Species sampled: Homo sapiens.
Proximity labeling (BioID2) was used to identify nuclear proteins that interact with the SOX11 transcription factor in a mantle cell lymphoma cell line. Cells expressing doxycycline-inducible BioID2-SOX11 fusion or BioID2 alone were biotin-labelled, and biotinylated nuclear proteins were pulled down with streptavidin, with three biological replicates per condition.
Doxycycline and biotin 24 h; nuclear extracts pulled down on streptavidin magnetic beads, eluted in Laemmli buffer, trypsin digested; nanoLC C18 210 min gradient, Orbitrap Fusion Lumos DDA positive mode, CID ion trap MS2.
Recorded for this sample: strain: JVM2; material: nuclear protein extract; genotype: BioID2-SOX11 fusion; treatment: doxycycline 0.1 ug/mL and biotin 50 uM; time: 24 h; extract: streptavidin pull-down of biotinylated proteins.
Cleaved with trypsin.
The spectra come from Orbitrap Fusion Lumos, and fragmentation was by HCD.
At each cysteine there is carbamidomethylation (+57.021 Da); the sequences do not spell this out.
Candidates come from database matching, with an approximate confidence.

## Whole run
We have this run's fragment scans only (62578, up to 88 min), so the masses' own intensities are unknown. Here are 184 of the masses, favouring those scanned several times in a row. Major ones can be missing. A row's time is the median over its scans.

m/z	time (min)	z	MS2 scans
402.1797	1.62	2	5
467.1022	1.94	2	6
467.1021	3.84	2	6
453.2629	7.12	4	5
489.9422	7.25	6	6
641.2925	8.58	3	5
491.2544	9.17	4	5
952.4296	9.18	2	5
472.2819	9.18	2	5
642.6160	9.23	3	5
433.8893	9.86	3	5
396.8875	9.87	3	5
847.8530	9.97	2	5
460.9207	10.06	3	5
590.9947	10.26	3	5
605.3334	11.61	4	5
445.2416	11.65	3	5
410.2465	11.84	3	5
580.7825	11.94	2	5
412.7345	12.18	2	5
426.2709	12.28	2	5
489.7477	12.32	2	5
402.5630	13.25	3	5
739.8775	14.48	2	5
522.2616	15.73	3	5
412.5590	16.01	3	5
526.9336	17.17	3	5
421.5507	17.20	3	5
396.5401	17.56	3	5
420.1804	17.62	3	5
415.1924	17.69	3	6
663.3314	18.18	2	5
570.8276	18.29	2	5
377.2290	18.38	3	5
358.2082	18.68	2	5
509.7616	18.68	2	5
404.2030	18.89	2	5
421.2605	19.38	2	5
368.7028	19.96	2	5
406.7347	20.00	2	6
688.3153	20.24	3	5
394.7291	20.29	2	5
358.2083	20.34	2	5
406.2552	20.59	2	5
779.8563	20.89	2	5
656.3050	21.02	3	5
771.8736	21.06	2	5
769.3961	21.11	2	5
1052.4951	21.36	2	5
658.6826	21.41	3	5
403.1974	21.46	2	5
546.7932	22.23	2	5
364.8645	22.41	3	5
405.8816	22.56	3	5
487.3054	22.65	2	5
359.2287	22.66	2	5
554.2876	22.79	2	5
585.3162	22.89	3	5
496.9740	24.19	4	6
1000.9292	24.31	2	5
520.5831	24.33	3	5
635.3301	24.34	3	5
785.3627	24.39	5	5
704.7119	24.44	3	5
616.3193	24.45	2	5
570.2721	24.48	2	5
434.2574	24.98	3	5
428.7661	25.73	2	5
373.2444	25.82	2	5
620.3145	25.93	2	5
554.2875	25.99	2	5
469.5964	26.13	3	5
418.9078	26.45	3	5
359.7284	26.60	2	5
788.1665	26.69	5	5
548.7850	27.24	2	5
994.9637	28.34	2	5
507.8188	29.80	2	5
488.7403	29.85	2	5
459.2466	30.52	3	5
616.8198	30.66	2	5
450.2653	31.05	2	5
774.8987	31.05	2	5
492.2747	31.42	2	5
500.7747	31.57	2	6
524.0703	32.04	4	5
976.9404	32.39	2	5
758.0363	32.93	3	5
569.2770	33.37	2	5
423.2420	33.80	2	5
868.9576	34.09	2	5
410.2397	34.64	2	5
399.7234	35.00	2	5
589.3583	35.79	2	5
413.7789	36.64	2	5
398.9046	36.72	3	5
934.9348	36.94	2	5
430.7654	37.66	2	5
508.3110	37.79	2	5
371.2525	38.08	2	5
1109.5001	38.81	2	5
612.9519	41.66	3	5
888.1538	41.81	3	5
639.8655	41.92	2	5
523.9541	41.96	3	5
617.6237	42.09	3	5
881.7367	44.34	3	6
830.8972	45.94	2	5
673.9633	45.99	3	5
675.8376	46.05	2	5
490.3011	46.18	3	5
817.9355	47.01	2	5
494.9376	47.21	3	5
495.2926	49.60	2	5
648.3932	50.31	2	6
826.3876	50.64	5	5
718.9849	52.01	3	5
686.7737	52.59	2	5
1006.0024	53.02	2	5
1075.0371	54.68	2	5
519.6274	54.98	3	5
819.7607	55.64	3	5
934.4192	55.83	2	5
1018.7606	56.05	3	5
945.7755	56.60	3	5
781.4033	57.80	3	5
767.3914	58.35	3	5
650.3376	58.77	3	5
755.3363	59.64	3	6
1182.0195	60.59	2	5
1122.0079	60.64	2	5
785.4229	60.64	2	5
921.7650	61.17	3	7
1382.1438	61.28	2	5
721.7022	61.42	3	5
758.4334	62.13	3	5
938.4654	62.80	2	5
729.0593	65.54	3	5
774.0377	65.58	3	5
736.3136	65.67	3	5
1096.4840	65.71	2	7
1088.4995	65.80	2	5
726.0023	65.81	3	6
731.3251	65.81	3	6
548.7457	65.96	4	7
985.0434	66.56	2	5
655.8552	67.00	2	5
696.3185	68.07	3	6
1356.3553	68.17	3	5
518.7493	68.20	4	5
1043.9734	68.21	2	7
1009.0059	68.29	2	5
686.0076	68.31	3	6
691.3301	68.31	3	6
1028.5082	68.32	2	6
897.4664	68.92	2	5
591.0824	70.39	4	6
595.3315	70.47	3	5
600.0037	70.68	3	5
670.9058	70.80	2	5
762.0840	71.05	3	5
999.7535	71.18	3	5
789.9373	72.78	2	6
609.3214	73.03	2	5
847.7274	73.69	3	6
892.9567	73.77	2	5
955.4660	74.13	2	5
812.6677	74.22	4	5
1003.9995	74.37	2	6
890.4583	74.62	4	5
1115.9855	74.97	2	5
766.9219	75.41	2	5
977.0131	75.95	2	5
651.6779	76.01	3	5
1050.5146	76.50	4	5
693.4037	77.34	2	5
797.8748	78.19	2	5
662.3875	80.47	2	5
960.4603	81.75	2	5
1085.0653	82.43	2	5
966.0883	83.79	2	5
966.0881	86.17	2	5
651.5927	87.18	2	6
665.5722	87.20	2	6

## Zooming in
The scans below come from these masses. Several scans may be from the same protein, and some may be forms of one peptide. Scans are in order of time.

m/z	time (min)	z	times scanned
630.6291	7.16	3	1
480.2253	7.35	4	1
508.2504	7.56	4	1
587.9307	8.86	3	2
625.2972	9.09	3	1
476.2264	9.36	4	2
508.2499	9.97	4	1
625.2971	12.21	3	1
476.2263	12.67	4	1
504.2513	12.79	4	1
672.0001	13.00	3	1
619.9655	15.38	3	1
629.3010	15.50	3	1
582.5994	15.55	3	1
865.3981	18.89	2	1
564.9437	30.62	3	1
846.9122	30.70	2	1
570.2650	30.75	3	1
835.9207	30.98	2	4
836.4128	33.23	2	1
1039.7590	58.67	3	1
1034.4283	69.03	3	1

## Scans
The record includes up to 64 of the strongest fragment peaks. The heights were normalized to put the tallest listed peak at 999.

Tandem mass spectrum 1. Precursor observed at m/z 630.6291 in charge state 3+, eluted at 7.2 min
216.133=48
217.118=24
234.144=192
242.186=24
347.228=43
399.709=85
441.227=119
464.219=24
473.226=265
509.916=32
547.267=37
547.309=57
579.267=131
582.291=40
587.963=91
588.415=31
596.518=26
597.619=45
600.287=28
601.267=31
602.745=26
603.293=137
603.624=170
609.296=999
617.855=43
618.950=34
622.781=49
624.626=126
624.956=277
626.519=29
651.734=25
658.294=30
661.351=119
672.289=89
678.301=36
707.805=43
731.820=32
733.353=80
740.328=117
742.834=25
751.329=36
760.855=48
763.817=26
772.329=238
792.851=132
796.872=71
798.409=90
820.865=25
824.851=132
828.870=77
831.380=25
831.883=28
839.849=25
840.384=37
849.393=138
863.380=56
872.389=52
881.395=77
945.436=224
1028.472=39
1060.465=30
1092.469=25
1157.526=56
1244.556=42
Peak annotations: y2 at 234.14 | y3 at 347.23 | y5 at 547.31 | y6 at 661.35 | y7 at 798.41 | y7^2 at 399.71 | y9 at 1060.47 | y10 at 1157.53 | y10^2 at 579.27 | y11 at 1244.56 | y11^2 at 622.78 | y13^2 at 751.33 | y14^2 at 824.85 | y15^2 at 881.40 | b2 at 242.19 | b6 at 733.35 | b8 at 945.44 | b9 at 1092.47 | b11^2 at 672.29 | b12^2 at 707.81 | b13^2 at 772.33 | b14^2 at 828.87 | b15^2 at 872.39 | y2-H2O at 216.13 | y2-NH3 at 217.12 | y10-CH4SO^2 at 547.27 | y12-NH3^2 at 678.30 | y14-CH4SO^2 at 792.85 | y15-CH4SO^2 at 849.39 | b8-H2O^2 at 464.22 | b9-CH4SO at 1028.47 | b13-NH3^2 at 763.82 | b15-H2O^2 at 863.38 | precursor-CH4SO^3 at 609.30 | precursor-H2O^3 at 624.63 | precursor-NH3^3 at 624.96
Candidate sequences:
1) KIM(ox)EQSPDM(ox)HNAEISK	0.99

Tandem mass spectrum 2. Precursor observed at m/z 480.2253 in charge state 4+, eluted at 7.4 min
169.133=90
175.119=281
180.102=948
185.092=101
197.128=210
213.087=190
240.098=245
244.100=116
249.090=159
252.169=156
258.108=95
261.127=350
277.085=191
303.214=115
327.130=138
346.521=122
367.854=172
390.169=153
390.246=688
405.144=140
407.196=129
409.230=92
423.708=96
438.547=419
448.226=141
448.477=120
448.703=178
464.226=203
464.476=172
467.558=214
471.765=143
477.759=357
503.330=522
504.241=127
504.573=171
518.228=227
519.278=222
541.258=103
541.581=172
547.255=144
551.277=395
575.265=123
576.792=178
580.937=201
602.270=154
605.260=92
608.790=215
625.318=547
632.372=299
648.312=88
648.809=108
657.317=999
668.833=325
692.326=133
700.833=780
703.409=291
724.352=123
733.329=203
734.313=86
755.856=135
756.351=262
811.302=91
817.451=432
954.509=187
Peak annotations: y1 at 175.12 | y2 at 303.21 | y3 at 390.25 | y4 at 503.33 | y4^2 at 252.17 | y5 at 632.37 | y6 at 703.41 | y7 at 817.45 | y7^2 at 409.23 | y8 at 954.51 | y8^2 at 477.76 | y9^2 at 551.28 | y9^3 at 367.85 | y10^2 at 608.79 | y11^2 at 657.32 | y11^3 at 438.55 | y12^2 at 700.83 | y12^3 at 467.56 | y15^3 at 602.27 | b2 at 261.13 | b3 at 390.17 | b4 at 518.23 | b5 at 605.26 | y9-CH4SO^2 at 519.28 | y10-CH4SO^2 at 576.79 | y11-CH4SO^2 at 625.32 | y11-H2O^2 at 648.31 | y11-NH3^2 at 648.81 | y12-CH4SO^2 at 668.83 | y12-NH3^2 at 692.33 | y13-H2O^2 at 755.86 | y13-NH3^2 at 756.35 | b2-CH4SO at 197.13 | b5-CH4SO at 541.26 | precursor-CH4SO^4 at 464.23 | int(SP) at 185.09 | int(PD) at 213.09 | int(EQ-H2O) at 240.10 | int(M(ox)E-CO) at 249.09 | int(EQ) at 258.11 | int(M(ox)E) at 277.09 | int(M(ox)EQ) at 405.14 | precursor-CH4SO^4 M+1 at 464.48
Candidate sequences:
1) IM(ox)EQSPDM(ox)HNAEISKR	0.99

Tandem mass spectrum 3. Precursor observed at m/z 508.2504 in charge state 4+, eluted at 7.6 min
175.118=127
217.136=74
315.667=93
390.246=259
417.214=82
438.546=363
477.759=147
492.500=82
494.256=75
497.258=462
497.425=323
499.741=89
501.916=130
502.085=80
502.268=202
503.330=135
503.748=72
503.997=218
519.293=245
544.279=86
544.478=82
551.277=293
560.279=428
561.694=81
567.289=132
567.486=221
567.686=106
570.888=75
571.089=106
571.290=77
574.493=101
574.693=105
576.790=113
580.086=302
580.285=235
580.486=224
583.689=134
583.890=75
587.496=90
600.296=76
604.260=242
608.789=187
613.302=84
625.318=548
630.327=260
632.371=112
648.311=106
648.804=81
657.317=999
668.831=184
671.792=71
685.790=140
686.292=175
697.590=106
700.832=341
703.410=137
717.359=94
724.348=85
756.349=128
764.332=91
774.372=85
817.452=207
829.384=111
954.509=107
Compared with scan 2, the neutral mass is about 112.10 Da heavier. Recurring here: that scan's y7, y8, y8^2, y9^2, y10^2, y11^2, y11^3 and y12^2. Shifted by that mass: scan 2's b3 to 502.27 (b4 here), b4 to 630.33 (b5 here), b5 to 717.36 (b6 here).
Peak annotations: y1 at 175.12 | y3 at 390.25 | y4 at 503.33 | y5 at 632.37 | y6 at 703.41 | y7 at 817.45 | y8 at 954.51 | y8^2 at 477.76 | y9^2 at 551.28 | y10^2 at 608.79 | y11^2 at 657.32 | y11^3 at 438.55 | y12^2 at 700.83 | y14^2 at 829.38 | b4 at 502.27 | b5 at 630.33 | b5^2 at 315.67 | b6 at 717.36 | b13^2 at 764.33 | y10-CH4SO^2 at 576.79 | y11-CH4SO^2 at 625.32 | y11-H2O^2 at 648.31 | y11-NH3^2 at 648.80 | y12-CH4SO^2 at 668.83 | y13-NH3^2 at 756.35 | b5-NH3 at 613.30 | precursor-H2O^4 at 503.75 | precursor-NH3^4 at 504.00
Candidate sequences:
1) KIMEQSPDM(ox)HNAEISKR	0.99

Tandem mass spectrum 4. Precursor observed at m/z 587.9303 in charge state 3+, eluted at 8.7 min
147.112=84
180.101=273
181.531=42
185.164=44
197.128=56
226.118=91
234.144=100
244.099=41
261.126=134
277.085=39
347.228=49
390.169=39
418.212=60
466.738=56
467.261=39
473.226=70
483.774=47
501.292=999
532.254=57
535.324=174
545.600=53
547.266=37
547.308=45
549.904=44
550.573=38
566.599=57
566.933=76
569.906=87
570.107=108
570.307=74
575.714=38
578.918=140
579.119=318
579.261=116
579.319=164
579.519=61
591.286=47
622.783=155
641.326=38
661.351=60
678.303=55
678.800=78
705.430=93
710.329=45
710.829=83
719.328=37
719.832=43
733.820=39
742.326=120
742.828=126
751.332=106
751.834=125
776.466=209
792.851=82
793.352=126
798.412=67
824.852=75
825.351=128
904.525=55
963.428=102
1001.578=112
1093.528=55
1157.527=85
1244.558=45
Against scan 1, the neutral mass is about 128.10 Da lighter. Recurring here: scan 1's y6, y7, y10, y10^2, y11, y11^2, y13^2 and y14^2.
Peak annotations: y1 at 147.11 | y2 at 234.14 | y3 at 347.23 | y5 at 547.31 | y6 at 661.35 | y7 at 798.41 | y8^2 at 473.23 | y10 at 1157.53 | y10^2 at 579.26 | y11 at 1244.56 | y11^2 at 622.78 | y13^2 at 751.33 | y14^2 at 824.85 | b2 at 261.13 | b3 at 390.17 | y10-CH4SO at 1093.53 | y10-CH4SO^2 at 547.27 | y12-NH3^2 at 678.30 | y13-CH4SO^2 at 719.33 | y13-H2O^2 at 742.33 | y14-CH4SO^2 at 792.85 | b2-CH4SO at 197.13 | precursor-CH4SO^3 at 566.60 | precursor-CH4SO^3 M+1 at 566.93 | y12-NH3^2 M+1 at 678.80 | y13-CH4SO^2 M+1 at 719.83 | y13-H2O^2 M+1 at 742.83 | y13^2 M+1 at 751.83 | y14-CH4SO^2 M+1 at 793.35 | y14^2 M+1 at 825.35
Candidate sequences:
1) IM(ox)EQSPDM(ox)HNAEISK	0.99
Further peaks fit a co-eluting peptide: SSPQAAVPYKK (2+, m/z 588.32): y4 at 535.32 | b7 at 641.33 | y6 at 705.43 | y7 at 776.47 | y8 at 904.53 | y9 at 1001.58

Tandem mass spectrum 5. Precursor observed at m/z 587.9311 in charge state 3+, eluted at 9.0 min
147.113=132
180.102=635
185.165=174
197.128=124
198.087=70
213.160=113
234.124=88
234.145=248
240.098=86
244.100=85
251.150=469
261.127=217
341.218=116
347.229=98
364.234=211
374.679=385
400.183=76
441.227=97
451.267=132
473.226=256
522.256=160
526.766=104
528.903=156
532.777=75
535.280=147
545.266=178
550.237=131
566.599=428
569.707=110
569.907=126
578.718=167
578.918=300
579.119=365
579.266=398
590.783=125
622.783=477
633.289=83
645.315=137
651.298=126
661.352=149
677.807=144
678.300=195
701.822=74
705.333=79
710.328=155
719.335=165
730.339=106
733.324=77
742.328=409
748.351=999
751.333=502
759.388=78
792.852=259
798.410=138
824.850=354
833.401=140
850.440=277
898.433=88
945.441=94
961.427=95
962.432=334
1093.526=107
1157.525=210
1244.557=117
Same precursor as scan 4 and at about the same time. The peaks in common include that scan's y7, y8^2, y10, y10^2, y11, y11^2, y13^2 and y14^2.
Peak annotations: y1 at 147.11 | y2 at 234.15 | y3 at 347.23 | y6 at 661.35 | y7 at 798.41 | y8 at 945.44 | y8^2 at 473.23 | y10 at 1157.53 | y10^2 at 579.27 | y11 at 1244.56 | y11^2 at 622.78 | y13^2 at 751.33 | y14^2 at 824.85 | y14^3 at 550.24 | b2 at 261.13 | y8-CH4SO^2 at 441.23 | y10-CH4SO at 1093.53 | y11-CH4SO^2 at 590.78 | y12-H2O^2 at 677.81 | y12-NH3^2 at 678.30 | y13-CH4SO^2 at 719.34 | y13-H2O^2 at 742.33 | y14-CH4SO^2 at 792.85 | b2-CH4SO at 197.13 | precursor-CH4SO^3 at 566.60
Candidate sequences:
1) IM(ox)EQSPDM(ox)HNAEISK	0.99

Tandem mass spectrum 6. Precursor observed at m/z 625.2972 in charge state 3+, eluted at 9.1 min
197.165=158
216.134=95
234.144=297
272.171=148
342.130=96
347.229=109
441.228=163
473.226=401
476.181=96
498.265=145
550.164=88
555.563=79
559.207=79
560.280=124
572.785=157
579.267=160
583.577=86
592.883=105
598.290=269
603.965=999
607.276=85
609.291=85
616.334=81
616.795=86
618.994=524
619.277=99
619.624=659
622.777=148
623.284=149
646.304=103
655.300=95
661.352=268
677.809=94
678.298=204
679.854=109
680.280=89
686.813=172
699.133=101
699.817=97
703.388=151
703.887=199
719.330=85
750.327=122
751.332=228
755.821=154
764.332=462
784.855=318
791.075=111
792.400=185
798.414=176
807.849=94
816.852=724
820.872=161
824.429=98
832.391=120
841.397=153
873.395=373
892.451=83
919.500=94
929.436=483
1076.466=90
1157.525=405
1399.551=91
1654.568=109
Against scan 1, the neutral mass is about 16.00 Da lighter. Shared peaks include scan 1's y2, y3, y6, y7, y10, y10^2, y11^2 and y13^2. Shifted by that mass, divided by the ion's charge: scan 1's b8 to 929.44, b9 to 1076.47, b12^2 to 699.82, b13^2 to 764.33, b14^2 to 820.87.
Peak annotations: y2 at 234.14 | y3 at 347.23 | y6 at 661.35 | y7 at 798.41 | y8^2 at 473.23 | y10 at 1157.53 | y10^2 at 579.27 | y11^2 at 622.78 | y12^2 at 686.81 | y13^2 at 751.33 | y14^2 at 816.85 | y15^2 at 873.40 | b8 at 929.44 | b9 at 1076.47 | b10^2 at 607.28 | b12^2 at 699.82 | b13^2 at 764.33 | b14^2 at 820.87 | y2-H2O at 216.13 | y8-CH4SO^2 at 441.23 | y12-H2O^2 at 677.81 | y12-NH3^2 at 678.30 | y13-CH4SO^2 at 719.33 | y14-CH4SO^2 at 784.86 | y14-H2O^2 at 807.85 | y15-CH4SO^2 at 841.40 | b13-NH3^2 at 755.82 | precursor-CH4SO^3 at 603.97 | precursor-NH3^3 at 619.62 | int(MEQS) at 476.18 | y11^2 M+1 at 623.28
Candidate sequences:
1) KIMEQSPDM(ox)HNAEISK	0.99

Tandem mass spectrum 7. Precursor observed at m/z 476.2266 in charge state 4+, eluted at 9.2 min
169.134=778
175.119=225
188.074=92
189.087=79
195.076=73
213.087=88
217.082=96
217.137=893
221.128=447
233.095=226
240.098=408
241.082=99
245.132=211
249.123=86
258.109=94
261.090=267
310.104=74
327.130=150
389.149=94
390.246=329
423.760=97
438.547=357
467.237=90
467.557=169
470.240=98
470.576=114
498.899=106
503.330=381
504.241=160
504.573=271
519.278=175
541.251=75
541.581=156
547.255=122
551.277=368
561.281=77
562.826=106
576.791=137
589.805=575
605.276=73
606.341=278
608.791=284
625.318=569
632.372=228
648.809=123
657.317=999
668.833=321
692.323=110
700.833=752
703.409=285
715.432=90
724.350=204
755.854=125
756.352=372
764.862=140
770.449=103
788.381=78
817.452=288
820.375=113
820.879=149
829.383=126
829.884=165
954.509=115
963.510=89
Relative to scan 2, this peptide measures about 15.99 Da lighter. Recurring here: scan 2's y7, y8, y9^2, y10^2, y11^2, y11^3, y12^2 and y12^3. Moved by the same mass: scan 2's b2 to 245.13.
Peak annotations: y1 at 175.12 | y3 at 390.25 | y4 at 503.33 | y5 at 632.37 | y6 at 703.41 | y7 at 817.45 | y8 at 954.51 | y9^2 at 551.28 | y10^2 at 608.79 | y11^2 at 657.32 | y11^3 at 438.55 | y12^2 at 700.83 | y12^3 at 467.56 | y13^2 at 764.86 | y14^2 at 829.38 | b2 at 245.13 | y9-CH4SO^2 at 519.28 | y10-CH4SO^2 at 576.79 | y11-CH4SO^2 at 625.32 | y11-NH3^2 at 648.81 | y12-CH4SO^2 at 668.83 | y12-NH3^2 at 692.32 | y13-H2O^2 at 755.85 | y13-NH3^2 at 756.35 | y14-H2O^2 at 820.38 | a2 at 217.14 | int(PD) at 213.09 | int(ME-CO) at 233.10 | int(EQ-H2O) at 240.10 | int(EQ) at 258.11 | int(ME) at 261.09 | int(MEQ) at 389.15 | y14-H2O^2 M+1 at 820.88 | y14^2 M+1 at 829.88
Candidate sequences:
1) IMEQSPDM(ox)HNAEISKR	0.99

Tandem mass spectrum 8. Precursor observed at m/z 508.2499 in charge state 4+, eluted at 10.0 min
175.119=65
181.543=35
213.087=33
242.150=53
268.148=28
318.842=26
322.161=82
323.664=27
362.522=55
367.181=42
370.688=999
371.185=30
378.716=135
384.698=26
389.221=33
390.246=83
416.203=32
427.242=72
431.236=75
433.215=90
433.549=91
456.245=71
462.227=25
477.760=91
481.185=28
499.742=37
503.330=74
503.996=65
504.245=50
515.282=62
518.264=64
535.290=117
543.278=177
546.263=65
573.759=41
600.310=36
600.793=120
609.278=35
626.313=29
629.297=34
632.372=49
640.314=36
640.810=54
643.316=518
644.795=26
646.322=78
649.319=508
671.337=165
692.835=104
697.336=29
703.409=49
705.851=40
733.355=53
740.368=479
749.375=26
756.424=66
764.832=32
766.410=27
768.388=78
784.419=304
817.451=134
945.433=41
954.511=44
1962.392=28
The same precursor as scan 3, but 2 min later. A modification may sit on another residue here, which would move the fragments between the two sites. Shared peaks include that scan's y1, y3, y4, y5, y6, y7, y8 and y8^2.
Peak annotations: y1 at 175.12 | y3 at 390.25 | y4 at 503.33 | y5 at 632.37 | y6 at 703.41 | y7 at 817.45 | y8 at 954.51 | y8^2 at 477.76 | y8^3 at 318.84 | y9^2 at 543.28 | y9^3 at 362.52 | y10^2 at 600.79 | y11^2 at 649.32 | y11^3 at 433.22 | y12^2 at 692.84 | y12^3 at 462.23 | b3 at 389.22 | b4 at 518.26 | b5 at 646.32 | b5^2 at 323.66 | b6 at 733.36 | b6^2 at 367.18 | b8 at 945.43 | y11-H2O^2 at 640.31 | y11-NH3^2 at 640.81 | b5-NH3 at 629.30 | b7-CH4SO at 766.41 | precursor-NH3^4 at 504.00 | int(PDMH) at 481.19 | y11^3 M+1 at 433.55 | precursor-NH3^4 M+1 at 504.25
Candidate sequences:
1) KIM(ox)EQSPDMHNAEISKR	0.99

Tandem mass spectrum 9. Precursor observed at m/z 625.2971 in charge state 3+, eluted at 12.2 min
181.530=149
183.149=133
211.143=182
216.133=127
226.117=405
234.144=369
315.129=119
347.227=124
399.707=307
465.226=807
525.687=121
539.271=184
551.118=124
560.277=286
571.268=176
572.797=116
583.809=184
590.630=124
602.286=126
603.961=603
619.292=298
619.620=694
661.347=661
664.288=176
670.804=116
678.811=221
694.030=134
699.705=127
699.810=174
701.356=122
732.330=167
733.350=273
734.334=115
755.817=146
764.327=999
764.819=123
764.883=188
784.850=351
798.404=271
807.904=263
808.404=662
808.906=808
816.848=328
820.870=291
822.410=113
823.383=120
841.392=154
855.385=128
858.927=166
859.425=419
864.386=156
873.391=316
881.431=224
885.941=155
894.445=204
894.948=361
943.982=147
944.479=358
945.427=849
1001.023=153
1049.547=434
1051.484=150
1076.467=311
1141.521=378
The same precursor as scan 6, but 3 min later. A modification may sit on another residue here, which would move the fragments between the two sites. The peaks in common include that scan's b13^2, b14^2, y2, y3, y6, y7, y14^2 and y15^2.
Peak annotations: y2 at 234.14 | y3 at 347.23 | y6 at 661.35 | y7 at 798.40 | y7^2 at 399.71 | y8^2 at 465.23 | y10 at 1141.52 | y10^2 at 571.27 | y12^2 at 678.81 | y14^2 at 816.85 | y15^2 at 873.39 | b6 at 733.35 | b8 at 945.43 | b9 at 1076.47 | b11^2 at 664.29 | b12^2 at 699.81 | b13^2 at 764.33 | b14^2 at 820.87 | b15^2 at 864.39 | y2-H2O at 216.13 | y14-CH4SO^2 at 784.85 | y15-CH4SO^2 at 841.39 | b8-CH4SO at 881.43 | b13-NH3^2 at 755.82 | b15-H2O^2 at 855.39 | precursor-CH4SO^3 at 603.96 | precursor-H2O^3 at 619.29 | precursor-NH3^3 at 619.62 | int(NAE) at 315.13
Candidate sequences:
1) KIM(ox)EQSPDMHNAEISK	0.99

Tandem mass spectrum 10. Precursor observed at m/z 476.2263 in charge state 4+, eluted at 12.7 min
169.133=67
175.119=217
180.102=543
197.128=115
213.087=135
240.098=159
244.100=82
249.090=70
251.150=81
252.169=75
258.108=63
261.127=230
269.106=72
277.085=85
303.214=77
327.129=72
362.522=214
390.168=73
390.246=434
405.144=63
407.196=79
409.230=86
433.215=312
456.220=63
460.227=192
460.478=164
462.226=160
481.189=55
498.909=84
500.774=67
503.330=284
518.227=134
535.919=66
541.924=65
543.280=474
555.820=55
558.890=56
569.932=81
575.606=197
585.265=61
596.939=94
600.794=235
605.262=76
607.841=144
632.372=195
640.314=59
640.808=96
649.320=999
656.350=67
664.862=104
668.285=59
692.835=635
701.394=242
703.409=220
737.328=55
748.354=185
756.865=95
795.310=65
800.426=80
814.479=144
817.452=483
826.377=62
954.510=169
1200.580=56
The same precursor as scan 7, but 3 min later. A modification may sit on another residue here, which would move the fragments between the two sites. Recurring here: that scan's y1, y3, y4, y5, y6, y7 and y8.
Peak annotations: y1 at 175.12 | y2 at 303.21 | y3 at 390.25 | y4 at 503.33 | y4^2 at 252.17 | y5 at 632.37 | y6 at 703.41 | y7 at 817.45 | y7^2 at 409.23 | y8 at 954.51 | y9^2 at 543.28 | y9^3 at 362.52 | y10 at 1200.58 | y10^2 at 600.79 | y11^2 at 649.32 | y11^3 at 433.22 | y12^2 at 692.84 | y12^3 at 462.23 | y13^2 at 756.87 | y15^3 at 596.94 | b2 at 261.13 | b3 at 390.17 | b4 at 518.23 | b5 at 605.26 | y7-NH3 at 800.43 | y11-H2O^2 at 640.31 | y11-NH3^2 at 640.81 | y13-NH3^2 at 748.35 | b2-CH4SO at 197.13 | precursor-CH4SO^4 at 460.23 | int(PD) at 213.09 | int(EQ-H2O) at 240.10 | int(M(ox)E-CO) at 249.09 | int(EQ) at 258.11 | int(MH) at 269.11 | int(M(ox)E) at 277.09 | int(M(ox)EQ) at 405.14 | int(PDMH) at 481.19 | precursor-CH4SO^4 M+1 at 460.48
Candidate sequences:
1) IM(ox)EQSPDMHNAEISKR	0.99

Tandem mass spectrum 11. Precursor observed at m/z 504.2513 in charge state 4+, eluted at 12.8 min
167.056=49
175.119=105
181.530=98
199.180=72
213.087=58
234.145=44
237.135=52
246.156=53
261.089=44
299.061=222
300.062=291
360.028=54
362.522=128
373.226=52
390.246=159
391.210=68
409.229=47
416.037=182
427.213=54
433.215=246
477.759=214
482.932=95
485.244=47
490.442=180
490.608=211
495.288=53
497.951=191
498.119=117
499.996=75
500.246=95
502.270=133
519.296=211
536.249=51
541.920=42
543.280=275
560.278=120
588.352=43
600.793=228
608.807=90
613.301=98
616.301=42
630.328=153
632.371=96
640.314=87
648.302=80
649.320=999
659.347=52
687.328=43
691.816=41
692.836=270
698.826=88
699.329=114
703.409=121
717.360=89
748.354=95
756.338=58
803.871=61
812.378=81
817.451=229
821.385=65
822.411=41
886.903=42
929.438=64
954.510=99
Relative to scan 8, this peptide measures about 15.99 Da lighter. Recurring here: scan 8's y8, y8^2, y9^2, y9^3, y10^2, y11^2, y11^3 and y12^2. Moved by the same mass: that scan's b3 to 373.23, b4 to 502.27, b5 to 630.33, b6 to 717.36, b8 to 929.44.
Peak annotations: y1 at 175.12 | y3 at 390.25 | y5 at 632.37 | y6 at 703.41 | y7 at 817.45 | y7^2 at 409.23 | y8 at 954.51 | y8^2 at 477.76 | y9^2 at 543.28 | y9^3 at 362.52 | y10^2 at 600.79 | y11^2 at 649.32 | y11^3 at 433.22 | y12^2 at 692.84 | y14^2 at 821.39 | y15^2 at 886.90 | b3 at 373.23 | b4 at 502.27 | b5 at 630.33 | b6 at 717.36 | b8 at 929.44 | b12^2 at 691.82 | b13^2 at 756.34 | y11-H2O^2 at 640.31 | y13-NH3^2 at 748.35 | y14-H2O^2 at 812.38 | b4-NH3 at 485.24 | b5-NH3 at 613.30 | b14-H2O^2 at 803.87 | precursor-NH3^4 at 500.00 | int(PD) at 213.09 | int(ME) at 261.09 | precursor-NH3^4 M+1 at 500.25
Candidate sequences:
1) KIMEQSPDMHNAEISKR	0.99

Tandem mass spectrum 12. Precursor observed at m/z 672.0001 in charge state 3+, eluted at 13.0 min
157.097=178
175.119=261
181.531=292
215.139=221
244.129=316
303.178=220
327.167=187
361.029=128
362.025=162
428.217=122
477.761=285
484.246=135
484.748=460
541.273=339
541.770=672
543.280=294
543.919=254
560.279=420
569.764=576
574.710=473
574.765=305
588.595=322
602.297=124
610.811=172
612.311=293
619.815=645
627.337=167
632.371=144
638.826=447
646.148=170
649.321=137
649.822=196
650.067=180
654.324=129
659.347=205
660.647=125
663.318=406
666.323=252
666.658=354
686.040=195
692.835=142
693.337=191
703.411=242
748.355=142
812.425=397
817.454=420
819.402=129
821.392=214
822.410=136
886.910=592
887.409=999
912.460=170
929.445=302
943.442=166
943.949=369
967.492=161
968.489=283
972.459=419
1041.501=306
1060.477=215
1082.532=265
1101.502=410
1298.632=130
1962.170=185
Same neutral mass as scan 11, in a different charge state and at about the same time. Recurring here: that scan's y6, y7, y8^2, y9^2, y11^2, y12^2, y14^2 and y15^2.
Peak annotations: y1 at 175.12 | y5 at 632.37 | y6 at 703.41 | y7 at 817.45 | y8^2 at 477.76 | y9^2 at 543.28 | y11^2 at 649.32 | y12^2 at 692.84 | y14^2 at 821.39 | y15^2 at 886.91 | y16^2 at 943.44 | b8 at 929.45 | b9 at 1060.48 | y13-NH3^2 at 748.36 | b5-H2O at 612.31 | precursor-NH3^3 at 666.32 | int(NAEI) at 428.22 | y11^2 M+1 at 649.82 | precursor-NH3^3 M+1 at 666.66 | y12^2 M+1 at 693.34 | y15^2 M+1 at 887.41 | y16^2 M+1 at 943.95
Candidate sequences:
1) KIMEQSPDMHNAEISKR	0.99

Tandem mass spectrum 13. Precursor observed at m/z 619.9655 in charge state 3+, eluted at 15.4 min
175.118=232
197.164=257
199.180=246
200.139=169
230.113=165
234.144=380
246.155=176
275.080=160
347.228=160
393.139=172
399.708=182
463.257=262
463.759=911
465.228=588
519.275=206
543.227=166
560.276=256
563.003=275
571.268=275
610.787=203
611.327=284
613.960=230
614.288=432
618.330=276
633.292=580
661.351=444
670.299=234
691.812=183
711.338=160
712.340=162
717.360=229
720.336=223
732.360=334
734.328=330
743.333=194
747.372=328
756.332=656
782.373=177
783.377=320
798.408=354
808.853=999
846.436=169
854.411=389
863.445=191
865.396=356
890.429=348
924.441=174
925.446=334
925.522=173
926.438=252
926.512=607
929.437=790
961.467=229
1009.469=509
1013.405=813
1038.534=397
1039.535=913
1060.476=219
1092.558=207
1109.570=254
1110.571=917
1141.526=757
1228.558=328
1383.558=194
Compared with scan 9, this peptide measures about 15.99 Da lighter. Recurring here: that scan's y2, y3, y6, y7, y7^2, y10 and y10^2. Moved by the same mass, divided by the ion's charge: that scan's b6 to 717.36, b8 to 929.44, b9 to 1060.48, b12^2 to 691.81, b13^2 to 756.33.
Peak annotations: y2 at 234.14 | y3 at 347.23 | y6 at 661.35 | y7 at 798.41 | y7^2 at 399.71 | y10 at 1141.53 | y10^2 at 571.27 | y11 at 1228.56 | y13^2 at 743.33 | y14^2 at 808.85 | y15^2 at 865.40 | b6 at 717.36 | b8 at 929.44 | b9 at 1060.48 | b12^2 at 691.81 | b13^2 at 756.33 | y12-NH3^2 at 670.30 | y13-H2O^2 at 734.33 | precursor-H2O^3 at 613.96 | precursor-NH3^3 at 614.29
Candidate sequences:
1) KIMEQSPDMHNAEISK	0.99

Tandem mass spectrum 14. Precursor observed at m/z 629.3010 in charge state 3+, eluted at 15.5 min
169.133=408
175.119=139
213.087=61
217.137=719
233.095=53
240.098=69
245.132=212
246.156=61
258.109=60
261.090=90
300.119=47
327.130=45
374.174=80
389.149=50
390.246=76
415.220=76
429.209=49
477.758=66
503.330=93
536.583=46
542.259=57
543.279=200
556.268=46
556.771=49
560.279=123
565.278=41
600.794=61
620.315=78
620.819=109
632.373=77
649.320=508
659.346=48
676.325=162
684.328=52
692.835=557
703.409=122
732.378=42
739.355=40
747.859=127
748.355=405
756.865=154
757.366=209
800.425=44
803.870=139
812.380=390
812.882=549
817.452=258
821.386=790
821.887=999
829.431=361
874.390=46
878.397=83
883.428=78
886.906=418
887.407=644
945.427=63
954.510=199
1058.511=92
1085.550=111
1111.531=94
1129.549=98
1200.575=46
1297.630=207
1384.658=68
Relative to scan 10, the neutral mass is about 15.99 Da lighter. Recurring here: that scan's y7, y8, y9^2, y10, y10^2, y11^2, y12^2 and y13^2. Moved by the same mass: scan 10's b2 to 245.13, b3 to 374.17.
Peak annotations: y1 at 175.12 | y3 at 390.25 | y4 at 503.33 | y5 at 632.37 | y6 at 703.41 | y7 at 817.45 | y8 at 954.51 | y8^2 at 477.76 | y9 at 1085.55 | y9^2 at 543.28 | y10 at 1200.58 | y10^2 at 600.79 | y11 at 1297.63 | y11^2 at 649.32 | y12 at 1384.66 | y12^2 at 692.84 | y13^2 at 756.87 | y14^2 at 821.39 | y15^2 at 886.91 | b2 at 245.13 | b3 at 374.17 | y7-NH3 at 800.43 | y12-NH3^2 at 684.33 | y13-H2O^2 at 747.86 | y13-NH3^2 at 748.36 | y14-H2O^2 at 812.38 | y15-NH3^2 at 878.40 | a2 at 217.14 | int(PD) at 213.09 | int(ME-CO) at 233.10 | int(EQ-H2O) at 240.10 | int(EQ) at 258.11 | int(ME) at 261.09 | int(SPD) at 300.12 | int(MEQ) at 389.15 | y13^2 M+1 at 757.37 | y14-H2O^2 M+1 at 812.88 | y14^2 M+1 at 821.89 | y15^2 M+1 at 887.41
Candidate sequences:
1) IMEQSPDMHNAEISKR	0.99

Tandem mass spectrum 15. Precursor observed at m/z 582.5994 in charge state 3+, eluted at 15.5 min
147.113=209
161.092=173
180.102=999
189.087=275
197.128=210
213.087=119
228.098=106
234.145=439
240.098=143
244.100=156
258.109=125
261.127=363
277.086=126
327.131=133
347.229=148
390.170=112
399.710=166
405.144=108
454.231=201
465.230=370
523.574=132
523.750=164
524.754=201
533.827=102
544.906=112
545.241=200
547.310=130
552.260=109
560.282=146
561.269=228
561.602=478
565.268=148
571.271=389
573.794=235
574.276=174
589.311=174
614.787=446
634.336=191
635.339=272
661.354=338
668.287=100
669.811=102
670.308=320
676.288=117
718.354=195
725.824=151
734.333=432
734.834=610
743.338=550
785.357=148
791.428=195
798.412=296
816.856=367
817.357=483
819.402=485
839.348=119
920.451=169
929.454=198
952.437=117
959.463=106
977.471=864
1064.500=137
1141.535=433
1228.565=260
Against scan 4, the neutral mass is about 15.99 Da lighter. Shared peaks include scan 4's b2, b3, y1, y2, y3, y5, y6 and y7. Shifted by that mass, divided by the ion's charge: scan 4's y8^2 to 465.23, y10 to 1141.54, y10^2 to 571.27, y11 to 1228.57, y11^2 to 614.79.
Peak annotations: y1 at 147.11 | y2 at 234.15 | y3 at 347.23 | y5 at 547.31 | y6 at 661.35 | y7 at 798.41 | y7^2 at 399.71 | y8 at 929.45 | y8^2 at 465.23 | y10 at 1141.54 | y10^2 at 571.27 | y11 at 1228.57 | y11^2 at 614.79 | y13^2 at 743.34 | y14^2 at 816.86 | y14^3 at 544.91 | b2 at 261.13 | b3 at 390.17 | y12-H2O^2 at 669.81 | y12-NH3^2 at 670.31 | y13-H2O^2 at 734.33 | b2-CH4SO at 197.13 | b4-CH4SO at 454.23 | precursor-CH4SO^3 at 561.27 | int(PD) at 213.09 | int(EQ-H2O) at 240.10 | int(EQ) at 258.11 | int(M(ox)E) at 277.09 | int(M(ox)EQ) at 405.14 | y14^3 M+1 at 545.24 | y13-H2O^2 M+1 at 734.83 | y14^2 M+1 at 817.36
Candidate sequences:
1) IM(ox)EQSPDMHNAEISK	0.99

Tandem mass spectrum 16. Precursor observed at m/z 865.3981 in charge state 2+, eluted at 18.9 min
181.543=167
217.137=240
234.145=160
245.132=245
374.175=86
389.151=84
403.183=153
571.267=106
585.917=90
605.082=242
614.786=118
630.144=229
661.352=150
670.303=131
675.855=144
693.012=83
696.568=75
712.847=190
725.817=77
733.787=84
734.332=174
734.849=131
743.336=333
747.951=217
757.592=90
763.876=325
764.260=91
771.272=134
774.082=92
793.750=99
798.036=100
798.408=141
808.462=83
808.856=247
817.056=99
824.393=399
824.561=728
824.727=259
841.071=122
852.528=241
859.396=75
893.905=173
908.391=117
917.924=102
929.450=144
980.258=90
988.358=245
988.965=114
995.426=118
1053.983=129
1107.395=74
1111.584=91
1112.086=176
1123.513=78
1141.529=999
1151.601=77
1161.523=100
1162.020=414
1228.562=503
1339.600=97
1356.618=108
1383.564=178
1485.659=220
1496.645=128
Compared with scan 15, the neutral mass is about 15.99 Da lighter. Recurring here: that scan's y6, y7, y8, y10, y10^2, y11, y11^2 and y13^2. Shifted by that mass, divided by the ion's charge: scan 15's b2 to 245.13, b3 to 374.18, y14^2 to 808.86.
Peak annotations: y2 at 234.15 | y6 at 661.35 | y7 at 798.41 | y8 at 929.45 | y10 at 1141.53 | y10^2 at 571.27 | y11 at 1228.56 | y11^2 at 614.79 | y12 at 1356.62 | y13 at 1485.66 | y13^2 at 743.34 | y14^2 at 808.86 | b2 at 245.13 | b3 at 374.18 | b12 at 1383.56 | b13 at 1496.65 | y10-H2O at 1123.51 | y12-NH3 at 1339.60 | y12-NH3^2 at 670.30 | y13-H2O^2 at 734.33 | a2 at 217.14 | int(MEQ) at 389.15
Candidate sequences:
1) IMEQSPDMHNAEISK	0.99

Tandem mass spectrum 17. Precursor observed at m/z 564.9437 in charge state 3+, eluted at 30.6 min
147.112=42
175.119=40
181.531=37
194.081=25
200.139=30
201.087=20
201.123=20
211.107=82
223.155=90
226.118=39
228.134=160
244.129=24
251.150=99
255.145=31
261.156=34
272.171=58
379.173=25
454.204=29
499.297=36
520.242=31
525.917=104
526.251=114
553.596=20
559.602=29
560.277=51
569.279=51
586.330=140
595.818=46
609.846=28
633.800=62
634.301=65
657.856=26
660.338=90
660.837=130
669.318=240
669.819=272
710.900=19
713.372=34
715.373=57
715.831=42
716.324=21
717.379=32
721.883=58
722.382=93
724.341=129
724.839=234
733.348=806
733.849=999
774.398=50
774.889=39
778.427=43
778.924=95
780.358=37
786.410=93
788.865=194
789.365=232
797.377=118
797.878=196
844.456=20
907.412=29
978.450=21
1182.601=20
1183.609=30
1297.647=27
Peak annotations: y1 at 175.12 | y2 at 272.17 | y4 at 499.30 | y5 at 586.33 | y6 at 715.37 | y7 at 786.41 | y10^2 at 569.28 | y11^2 at 633.80 | y12^2 at 669.32 | y13^2 at 733.35 | y14^2 at 797.38 | b2 at 228.13 | b8 at 907.41 | b9 at 978.45 | y2-NH3 at 255.15 | y10-H2O^2 at 560.28 | y13-H2O^2 at 724.34 | y13-NH3^2 at 724.84 | y14-NH3^2 at 788.87 | b2-NH3 at 211.11 | a2 at 200.14 | int(AE) at 201.09 | int(SL) at 201.12 | y11^2 M+1 at 634.30 | y12^2 M+1 at 669.82 | y13^2 M+1 at 733.85 | y14-NH3^2 M+1 at 789.37 | y14^2 M+1 at 797.88
Candidate sequences:
1) VQQAESLEAESNLPR + a sodium ion in place of a proton (+21.982 Da) (site open)	0.90

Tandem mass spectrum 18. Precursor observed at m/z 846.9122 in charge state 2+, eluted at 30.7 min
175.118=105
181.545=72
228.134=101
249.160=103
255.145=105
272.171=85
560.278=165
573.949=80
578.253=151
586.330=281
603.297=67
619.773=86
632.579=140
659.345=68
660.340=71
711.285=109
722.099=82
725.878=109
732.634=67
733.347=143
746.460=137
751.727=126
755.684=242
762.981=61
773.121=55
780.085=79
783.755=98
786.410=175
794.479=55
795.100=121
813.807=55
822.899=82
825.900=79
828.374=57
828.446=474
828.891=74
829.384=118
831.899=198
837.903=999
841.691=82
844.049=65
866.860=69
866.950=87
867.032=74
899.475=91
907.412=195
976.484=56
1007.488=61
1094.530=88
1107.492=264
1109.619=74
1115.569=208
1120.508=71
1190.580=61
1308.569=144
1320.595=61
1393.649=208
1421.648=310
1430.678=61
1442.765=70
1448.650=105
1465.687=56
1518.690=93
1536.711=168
The same neutral mass as scan 17, in a different charge state and at about the same time. A modification may sit on another residue here, which would move the fragments between the two sites. The peaks in common include that scan's b2, b8, y1, y2, y5, y7 and y13^2.
Peak annotations: y1 at 175.12 | y2 at 272.17 | y5 at 586.33 | y7 at 786.41 | y10 at 1115.57 | y13 at 1465.69 | y13^2 at 733.35 | b2 at 228.13 | b5 at 578.25 | b8 at 907.41 | b10 at 1107.49 | b12 at 1308.57 | b13 at 1421.65 | b14 at 1518.69 | y2-NH3 at 255.15 | y12-NH3 at 1320.60 | y13-NH3 at 1448.65 | a13 at 1393.65 | precursor-H2O^2 at 837.90
Candidate sequences:
1) VQQAESLEAESNLPR + a sodium ion in place of a proton (+21.982 Da) (site open)	0.90

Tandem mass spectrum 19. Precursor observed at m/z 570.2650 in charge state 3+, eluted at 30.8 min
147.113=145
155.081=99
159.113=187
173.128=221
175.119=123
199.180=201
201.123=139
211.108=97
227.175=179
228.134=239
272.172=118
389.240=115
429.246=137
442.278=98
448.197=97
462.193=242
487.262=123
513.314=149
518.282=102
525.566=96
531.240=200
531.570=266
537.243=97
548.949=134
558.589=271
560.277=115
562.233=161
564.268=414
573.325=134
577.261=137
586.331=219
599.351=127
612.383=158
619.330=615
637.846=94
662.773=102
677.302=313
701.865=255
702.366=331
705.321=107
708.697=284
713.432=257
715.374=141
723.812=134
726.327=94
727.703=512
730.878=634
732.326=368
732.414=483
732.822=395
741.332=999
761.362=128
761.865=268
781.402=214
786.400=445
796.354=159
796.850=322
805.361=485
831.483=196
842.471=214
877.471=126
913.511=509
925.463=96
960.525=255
Compared with scan 18, this peptide measures about 15.96 Da heavier. The peaks in common include that scan's b2, y1, y2 and y5. Moved by the same mass, divided by the ion's charge: scan 18's y13^2 to 741.33.
Peak annotations: y1 at 175.12 | y2 at 272.17 | y5 at 586.33 | y6 at 715.37 | y10^2 at 577.26 | y12^2 at 677.30 | y13^2 at 741.33 | y14^2 at 805.36 | y14^3 at 537.24 | b2 at 228.13 | y13-H2O^2 at 732.33 | y13-NH3^2 at 732.82 | y14-H2O^2 at 796.35 | y14-NH3^2 at 796.85 | b2-NH3 at 211.11 | precursor-H2O^3 at 564.27
Candidate sequences:
1) VQQAESLEAESNLPR, carrying a calcium ion in place of two protons (+37.947 Da) at an undetermined site	0.90

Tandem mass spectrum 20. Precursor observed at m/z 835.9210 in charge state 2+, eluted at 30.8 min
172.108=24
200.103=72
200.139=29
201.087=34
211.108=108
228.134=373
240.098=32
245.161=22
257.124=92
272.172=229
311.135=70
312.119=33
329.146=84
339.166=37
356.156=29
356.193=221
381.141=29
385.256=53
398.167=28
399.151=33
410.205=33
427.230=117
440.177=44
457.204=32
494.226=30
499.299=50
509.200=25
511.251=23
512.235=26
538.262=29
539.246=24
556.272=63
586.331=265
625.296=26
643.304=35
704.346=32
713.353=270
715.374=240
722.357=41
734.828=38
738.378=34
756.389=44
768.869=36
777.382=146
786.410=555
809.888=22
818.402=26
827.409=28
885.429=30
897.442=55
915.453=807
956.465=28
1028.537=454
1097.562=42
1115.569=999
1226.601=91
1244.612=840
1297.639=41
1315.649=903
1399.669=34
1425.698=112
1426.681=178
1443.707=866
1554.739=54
Against scan 17, the neutral mass is about 21.98 Da lighter. Recurring here: that scan's b2, y2, y4, y5, y6 and y7. Shifted by that mass, divided by the ion's charge: that scan's b8 to 885.43, b9 to 956.47, y13^2 to 722.36.
Peak annotations: y2 at 272.17 | y3 at 385.26 | y4 at 499.30 | y5 at 586.33 | y6 at 715.37 | y7 at 786.41 | y8 at 915.45 | y9 at 1028.54 | y10 at 1115.57 | y11 at 1244.61 | y12 at 1315.65 | y13 at 1443.71 | y13^2 at 722.36 | b2 at 228.13 | b3 at 356.19 | b4 at 427.23 | b5 at 556.27 | b6 at 643.30 | b7 at 756.39 | b8 at 885.43 | b9 at 956.47 | b13 at 1399.67 | y8-H2O at 897.44 | y10-H2O at 1097.56 | y11-H2O at 1226.60 | y12-H2O at 1297.64 | y13-H2O at 1425.70 | y13-NH3 at 1426.68 | y13-H2O^2 at 713.35 | y14-NH3 at 1554.74 | y14-H2O^2 at 777.38 | b2-NH3 at 211.11 | b3-NH3 at 339.17 | b4-NH3 at 410.21 | b5-H2O at 538.26 | b5-NH3 at 539.25 | b6-H2O at 625.30 | b7-H2O at 738.38 | a2 at 200.14 | precursor-NH3^2 at 827.41 | int(QA-CO) at 172.11 | int(QA) at 200.10 | int(AE) at 201.09 | int(QQ) at 257.12 | int(QAE-H2O) at 311.14 | int(QAE) at 329.15 | int(QQAE) at 457.20
Candidate sequences:
1) VQQAESLEAESNLPR	0.99

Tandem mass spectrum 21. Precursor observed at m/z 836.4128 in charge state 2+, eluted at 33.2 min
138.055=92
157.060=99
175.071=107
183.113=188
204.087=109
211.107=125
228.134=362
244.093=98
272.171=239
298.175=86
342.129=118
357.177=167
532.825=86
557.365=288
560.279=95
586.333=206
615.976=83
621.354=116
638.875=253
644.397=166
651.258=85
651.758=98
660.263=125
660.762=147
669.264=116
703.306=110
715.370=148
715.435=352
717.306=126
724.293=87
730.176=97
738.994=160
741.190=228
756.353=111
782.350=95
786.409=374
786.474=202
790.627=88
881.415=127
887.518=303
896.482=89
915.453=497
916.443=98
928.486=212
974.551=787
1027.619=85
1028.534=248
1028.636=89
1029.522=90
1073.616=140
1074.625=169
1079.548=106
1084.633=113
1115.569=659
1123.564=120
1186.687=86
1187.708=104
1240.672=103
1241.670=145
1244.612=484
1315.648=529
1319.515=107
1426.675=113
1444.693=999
Compared with scan 20, the neutral mass is about 0.98 Da heavier. Recurring here: that scan's y5, y6, y7, y8, y9, y10, y11 and y12. Moved by the same mass: that scan's b3 to 357.18, y13 to 1444.69.
Peak annotations: y2 at 272.17 | y5 at 586.33 | y6 at 715.37 | y7 at 786.41 | y8 at 915.45 | y9 at 1028.53 | y10 at 1115.57 | y11 at 1244.61 | y12 at 1315.65 | y13 at 1444.69 | b2 at 228.13 | b3 at 357.18 | y13-H2O at 1426.68 | b2-NH3 at 211.11
Candidate sequences:
1) VQQ(deam)AESLEAESNLPR	0.99

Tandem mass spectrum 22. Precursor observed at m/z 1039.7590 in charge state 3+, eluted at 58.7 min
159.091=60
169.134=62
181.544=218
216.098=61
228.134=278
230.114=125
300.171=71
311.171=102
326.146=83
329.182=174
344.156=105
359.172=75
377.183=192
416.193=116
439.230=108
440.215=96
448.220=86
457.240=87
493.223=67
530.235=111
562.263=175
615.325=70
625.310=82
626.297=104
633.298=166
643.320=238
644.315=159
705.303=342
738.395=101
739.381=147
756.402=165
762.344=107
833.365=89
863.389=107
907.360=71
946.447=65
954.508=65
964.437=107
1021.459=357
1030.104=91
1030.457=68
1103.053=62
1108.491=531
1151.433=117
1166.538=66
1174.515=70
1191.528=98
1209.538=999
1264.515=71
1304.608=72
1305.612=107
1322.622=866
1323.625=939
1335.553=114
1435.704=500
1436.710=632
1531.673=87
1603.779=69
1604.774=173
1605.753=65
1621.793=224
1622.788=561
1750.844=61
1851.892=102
Peak annotations: y3 at 493.22 | y5 at 705.30 | y7 at 907.36 | y9 at 1151.43 | y10 at 1264.52 | y11 at 1335.55 | y13 at 1531.67 | W immonium at 159.09
Candidate sequences:
1) EALDTEEGEFM(ox)ACSPVALDESDPDWCK	0.90

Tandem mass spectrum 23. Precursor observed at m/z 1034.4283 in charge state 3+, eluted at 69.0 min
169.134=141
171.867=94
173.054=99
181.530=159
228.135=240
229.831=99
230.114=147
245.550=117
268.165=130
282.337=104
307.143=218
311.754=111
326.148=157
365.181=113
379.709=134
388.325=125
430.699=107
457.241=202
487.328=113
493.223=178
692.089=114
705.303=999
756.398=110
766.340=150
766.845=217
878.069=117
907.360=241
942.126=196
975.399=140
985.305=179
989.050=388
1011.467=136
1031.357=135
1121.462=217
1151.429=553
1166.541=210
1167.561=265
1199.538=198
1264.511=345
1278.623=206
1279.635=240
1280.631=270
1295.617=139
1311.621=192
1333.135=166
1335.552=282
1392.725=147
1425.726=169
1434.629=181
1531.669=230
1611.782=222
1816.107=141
Against scan 22, the neutral mass is about 15.99 Da lighter. The peaks in common include that scan's y3, y5, y7, y9, y10, y11 and y13.
Peak annotations: y2 at 307.14 | y3 at 493.22 | y5 at 705.30 | y7 at 907.36 | y9 at 1151.43 | y10 at 1264.51 | y11 at 1335.55 | y12 at 1434.63 | y13 at 1531.67 | y13^2 at 766.34 | b10 at 1121.46 | int(PVA) at 268.17 | y13^2 M+1 at 766.85
Candidate sequences:
1) EALDTEEGEFMACSPVALDESDPDWCK	0.90

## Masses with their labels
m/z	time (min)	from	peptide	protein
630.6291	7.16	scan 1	KIM(ox)EQSPDM(ox)HNAEISK	SOX11 (or a close relative)
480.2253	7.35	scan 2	IM(ox)EQSPDM(ox)HNAEISKR	SOX11 (or a close relative)
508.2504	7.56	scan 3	KIMEQSPDM(ox)HNAEISKR	SOX11 (or a close relative)
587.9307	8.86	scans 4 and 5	IM(ox)EQSPDM(ox)HNAEISK	SOX11 (or a close relative)
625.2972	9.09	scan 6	KIMEQSPDM(ox)HNAEISK	SOX11 (or a close relative)
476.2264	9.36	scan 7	IMEQSPDM(ox)HNAEISKR	SOX11 (or a close relative)
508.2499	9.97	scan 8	KIM(ox)EQSPDMHNAEISKR	SOX11 (or a close relative)
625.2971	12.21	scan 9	KIM(ox)EQSPDMHNAEISK	SOX11 (or a close relative)
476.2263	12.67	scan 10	IM(ox)EQSPDMHNAEISKR	SOX11 (or a close relative)
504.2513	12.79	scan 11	KIMEQSPDMHNAEISKR	SOX11 (or a close relative)
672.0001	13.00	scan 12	KIMEQSPDMHNAEISKR	SOX11 (or a close relative)
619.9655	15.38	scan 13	KIMEQSPDMHNAEISK	SOX11 (or a close relative)
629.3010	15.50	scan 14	IMEQSPDMHNAEISKR	SOX11 (or a close relative)
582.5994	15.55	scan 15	IM(ox)EQSPDMHNAEISK	SOX11 (or a close relative)
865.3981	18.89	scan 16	IMEQSPDMHNAEISK	SOX11 (or a close relative)
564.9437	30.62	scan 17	VQQAESLEAESNLPR, carrying a sodium ion in place of a proton (+21.982 Da) at an undetermined site	SOX11
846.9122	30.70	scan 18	VQQAESLEAESNLPR, carrying a sodium ion in place of a proton (+21.982 Da) at an undetermined site	SOX11
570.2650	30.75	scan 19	VQQAESLEAESNLPR, carrying a calcium ion in place of two protons (+37.947 Da) at an undetermined site	SOX11
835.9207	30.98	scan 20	VQQAESLEAESNLPR	SOX11
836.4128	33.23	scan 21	VQQ(deam)AESLEAESNLPR	SOX11
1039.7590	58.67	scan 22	EALDTEEGEFM(ox)ACSPVALDESDPDWCK	SOX11
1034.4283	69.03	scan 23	EALDTEEGEFMACSPVALDESDPDWCK	SOX11

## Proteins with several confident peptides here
- Scans 1, 2, 3, 4, 5, 6, 7, 8, 9, 10, 11, 12, 13, 14, 15, 16, 17, 18, 19, 20, 21, 22 and 23: 6 peptides of Transcription factor SOX-11 (SOX11, P35716). These scans cover residues 2-43 and 66-82 of its 441 residues. 4 of the peptides could also come from a close relative.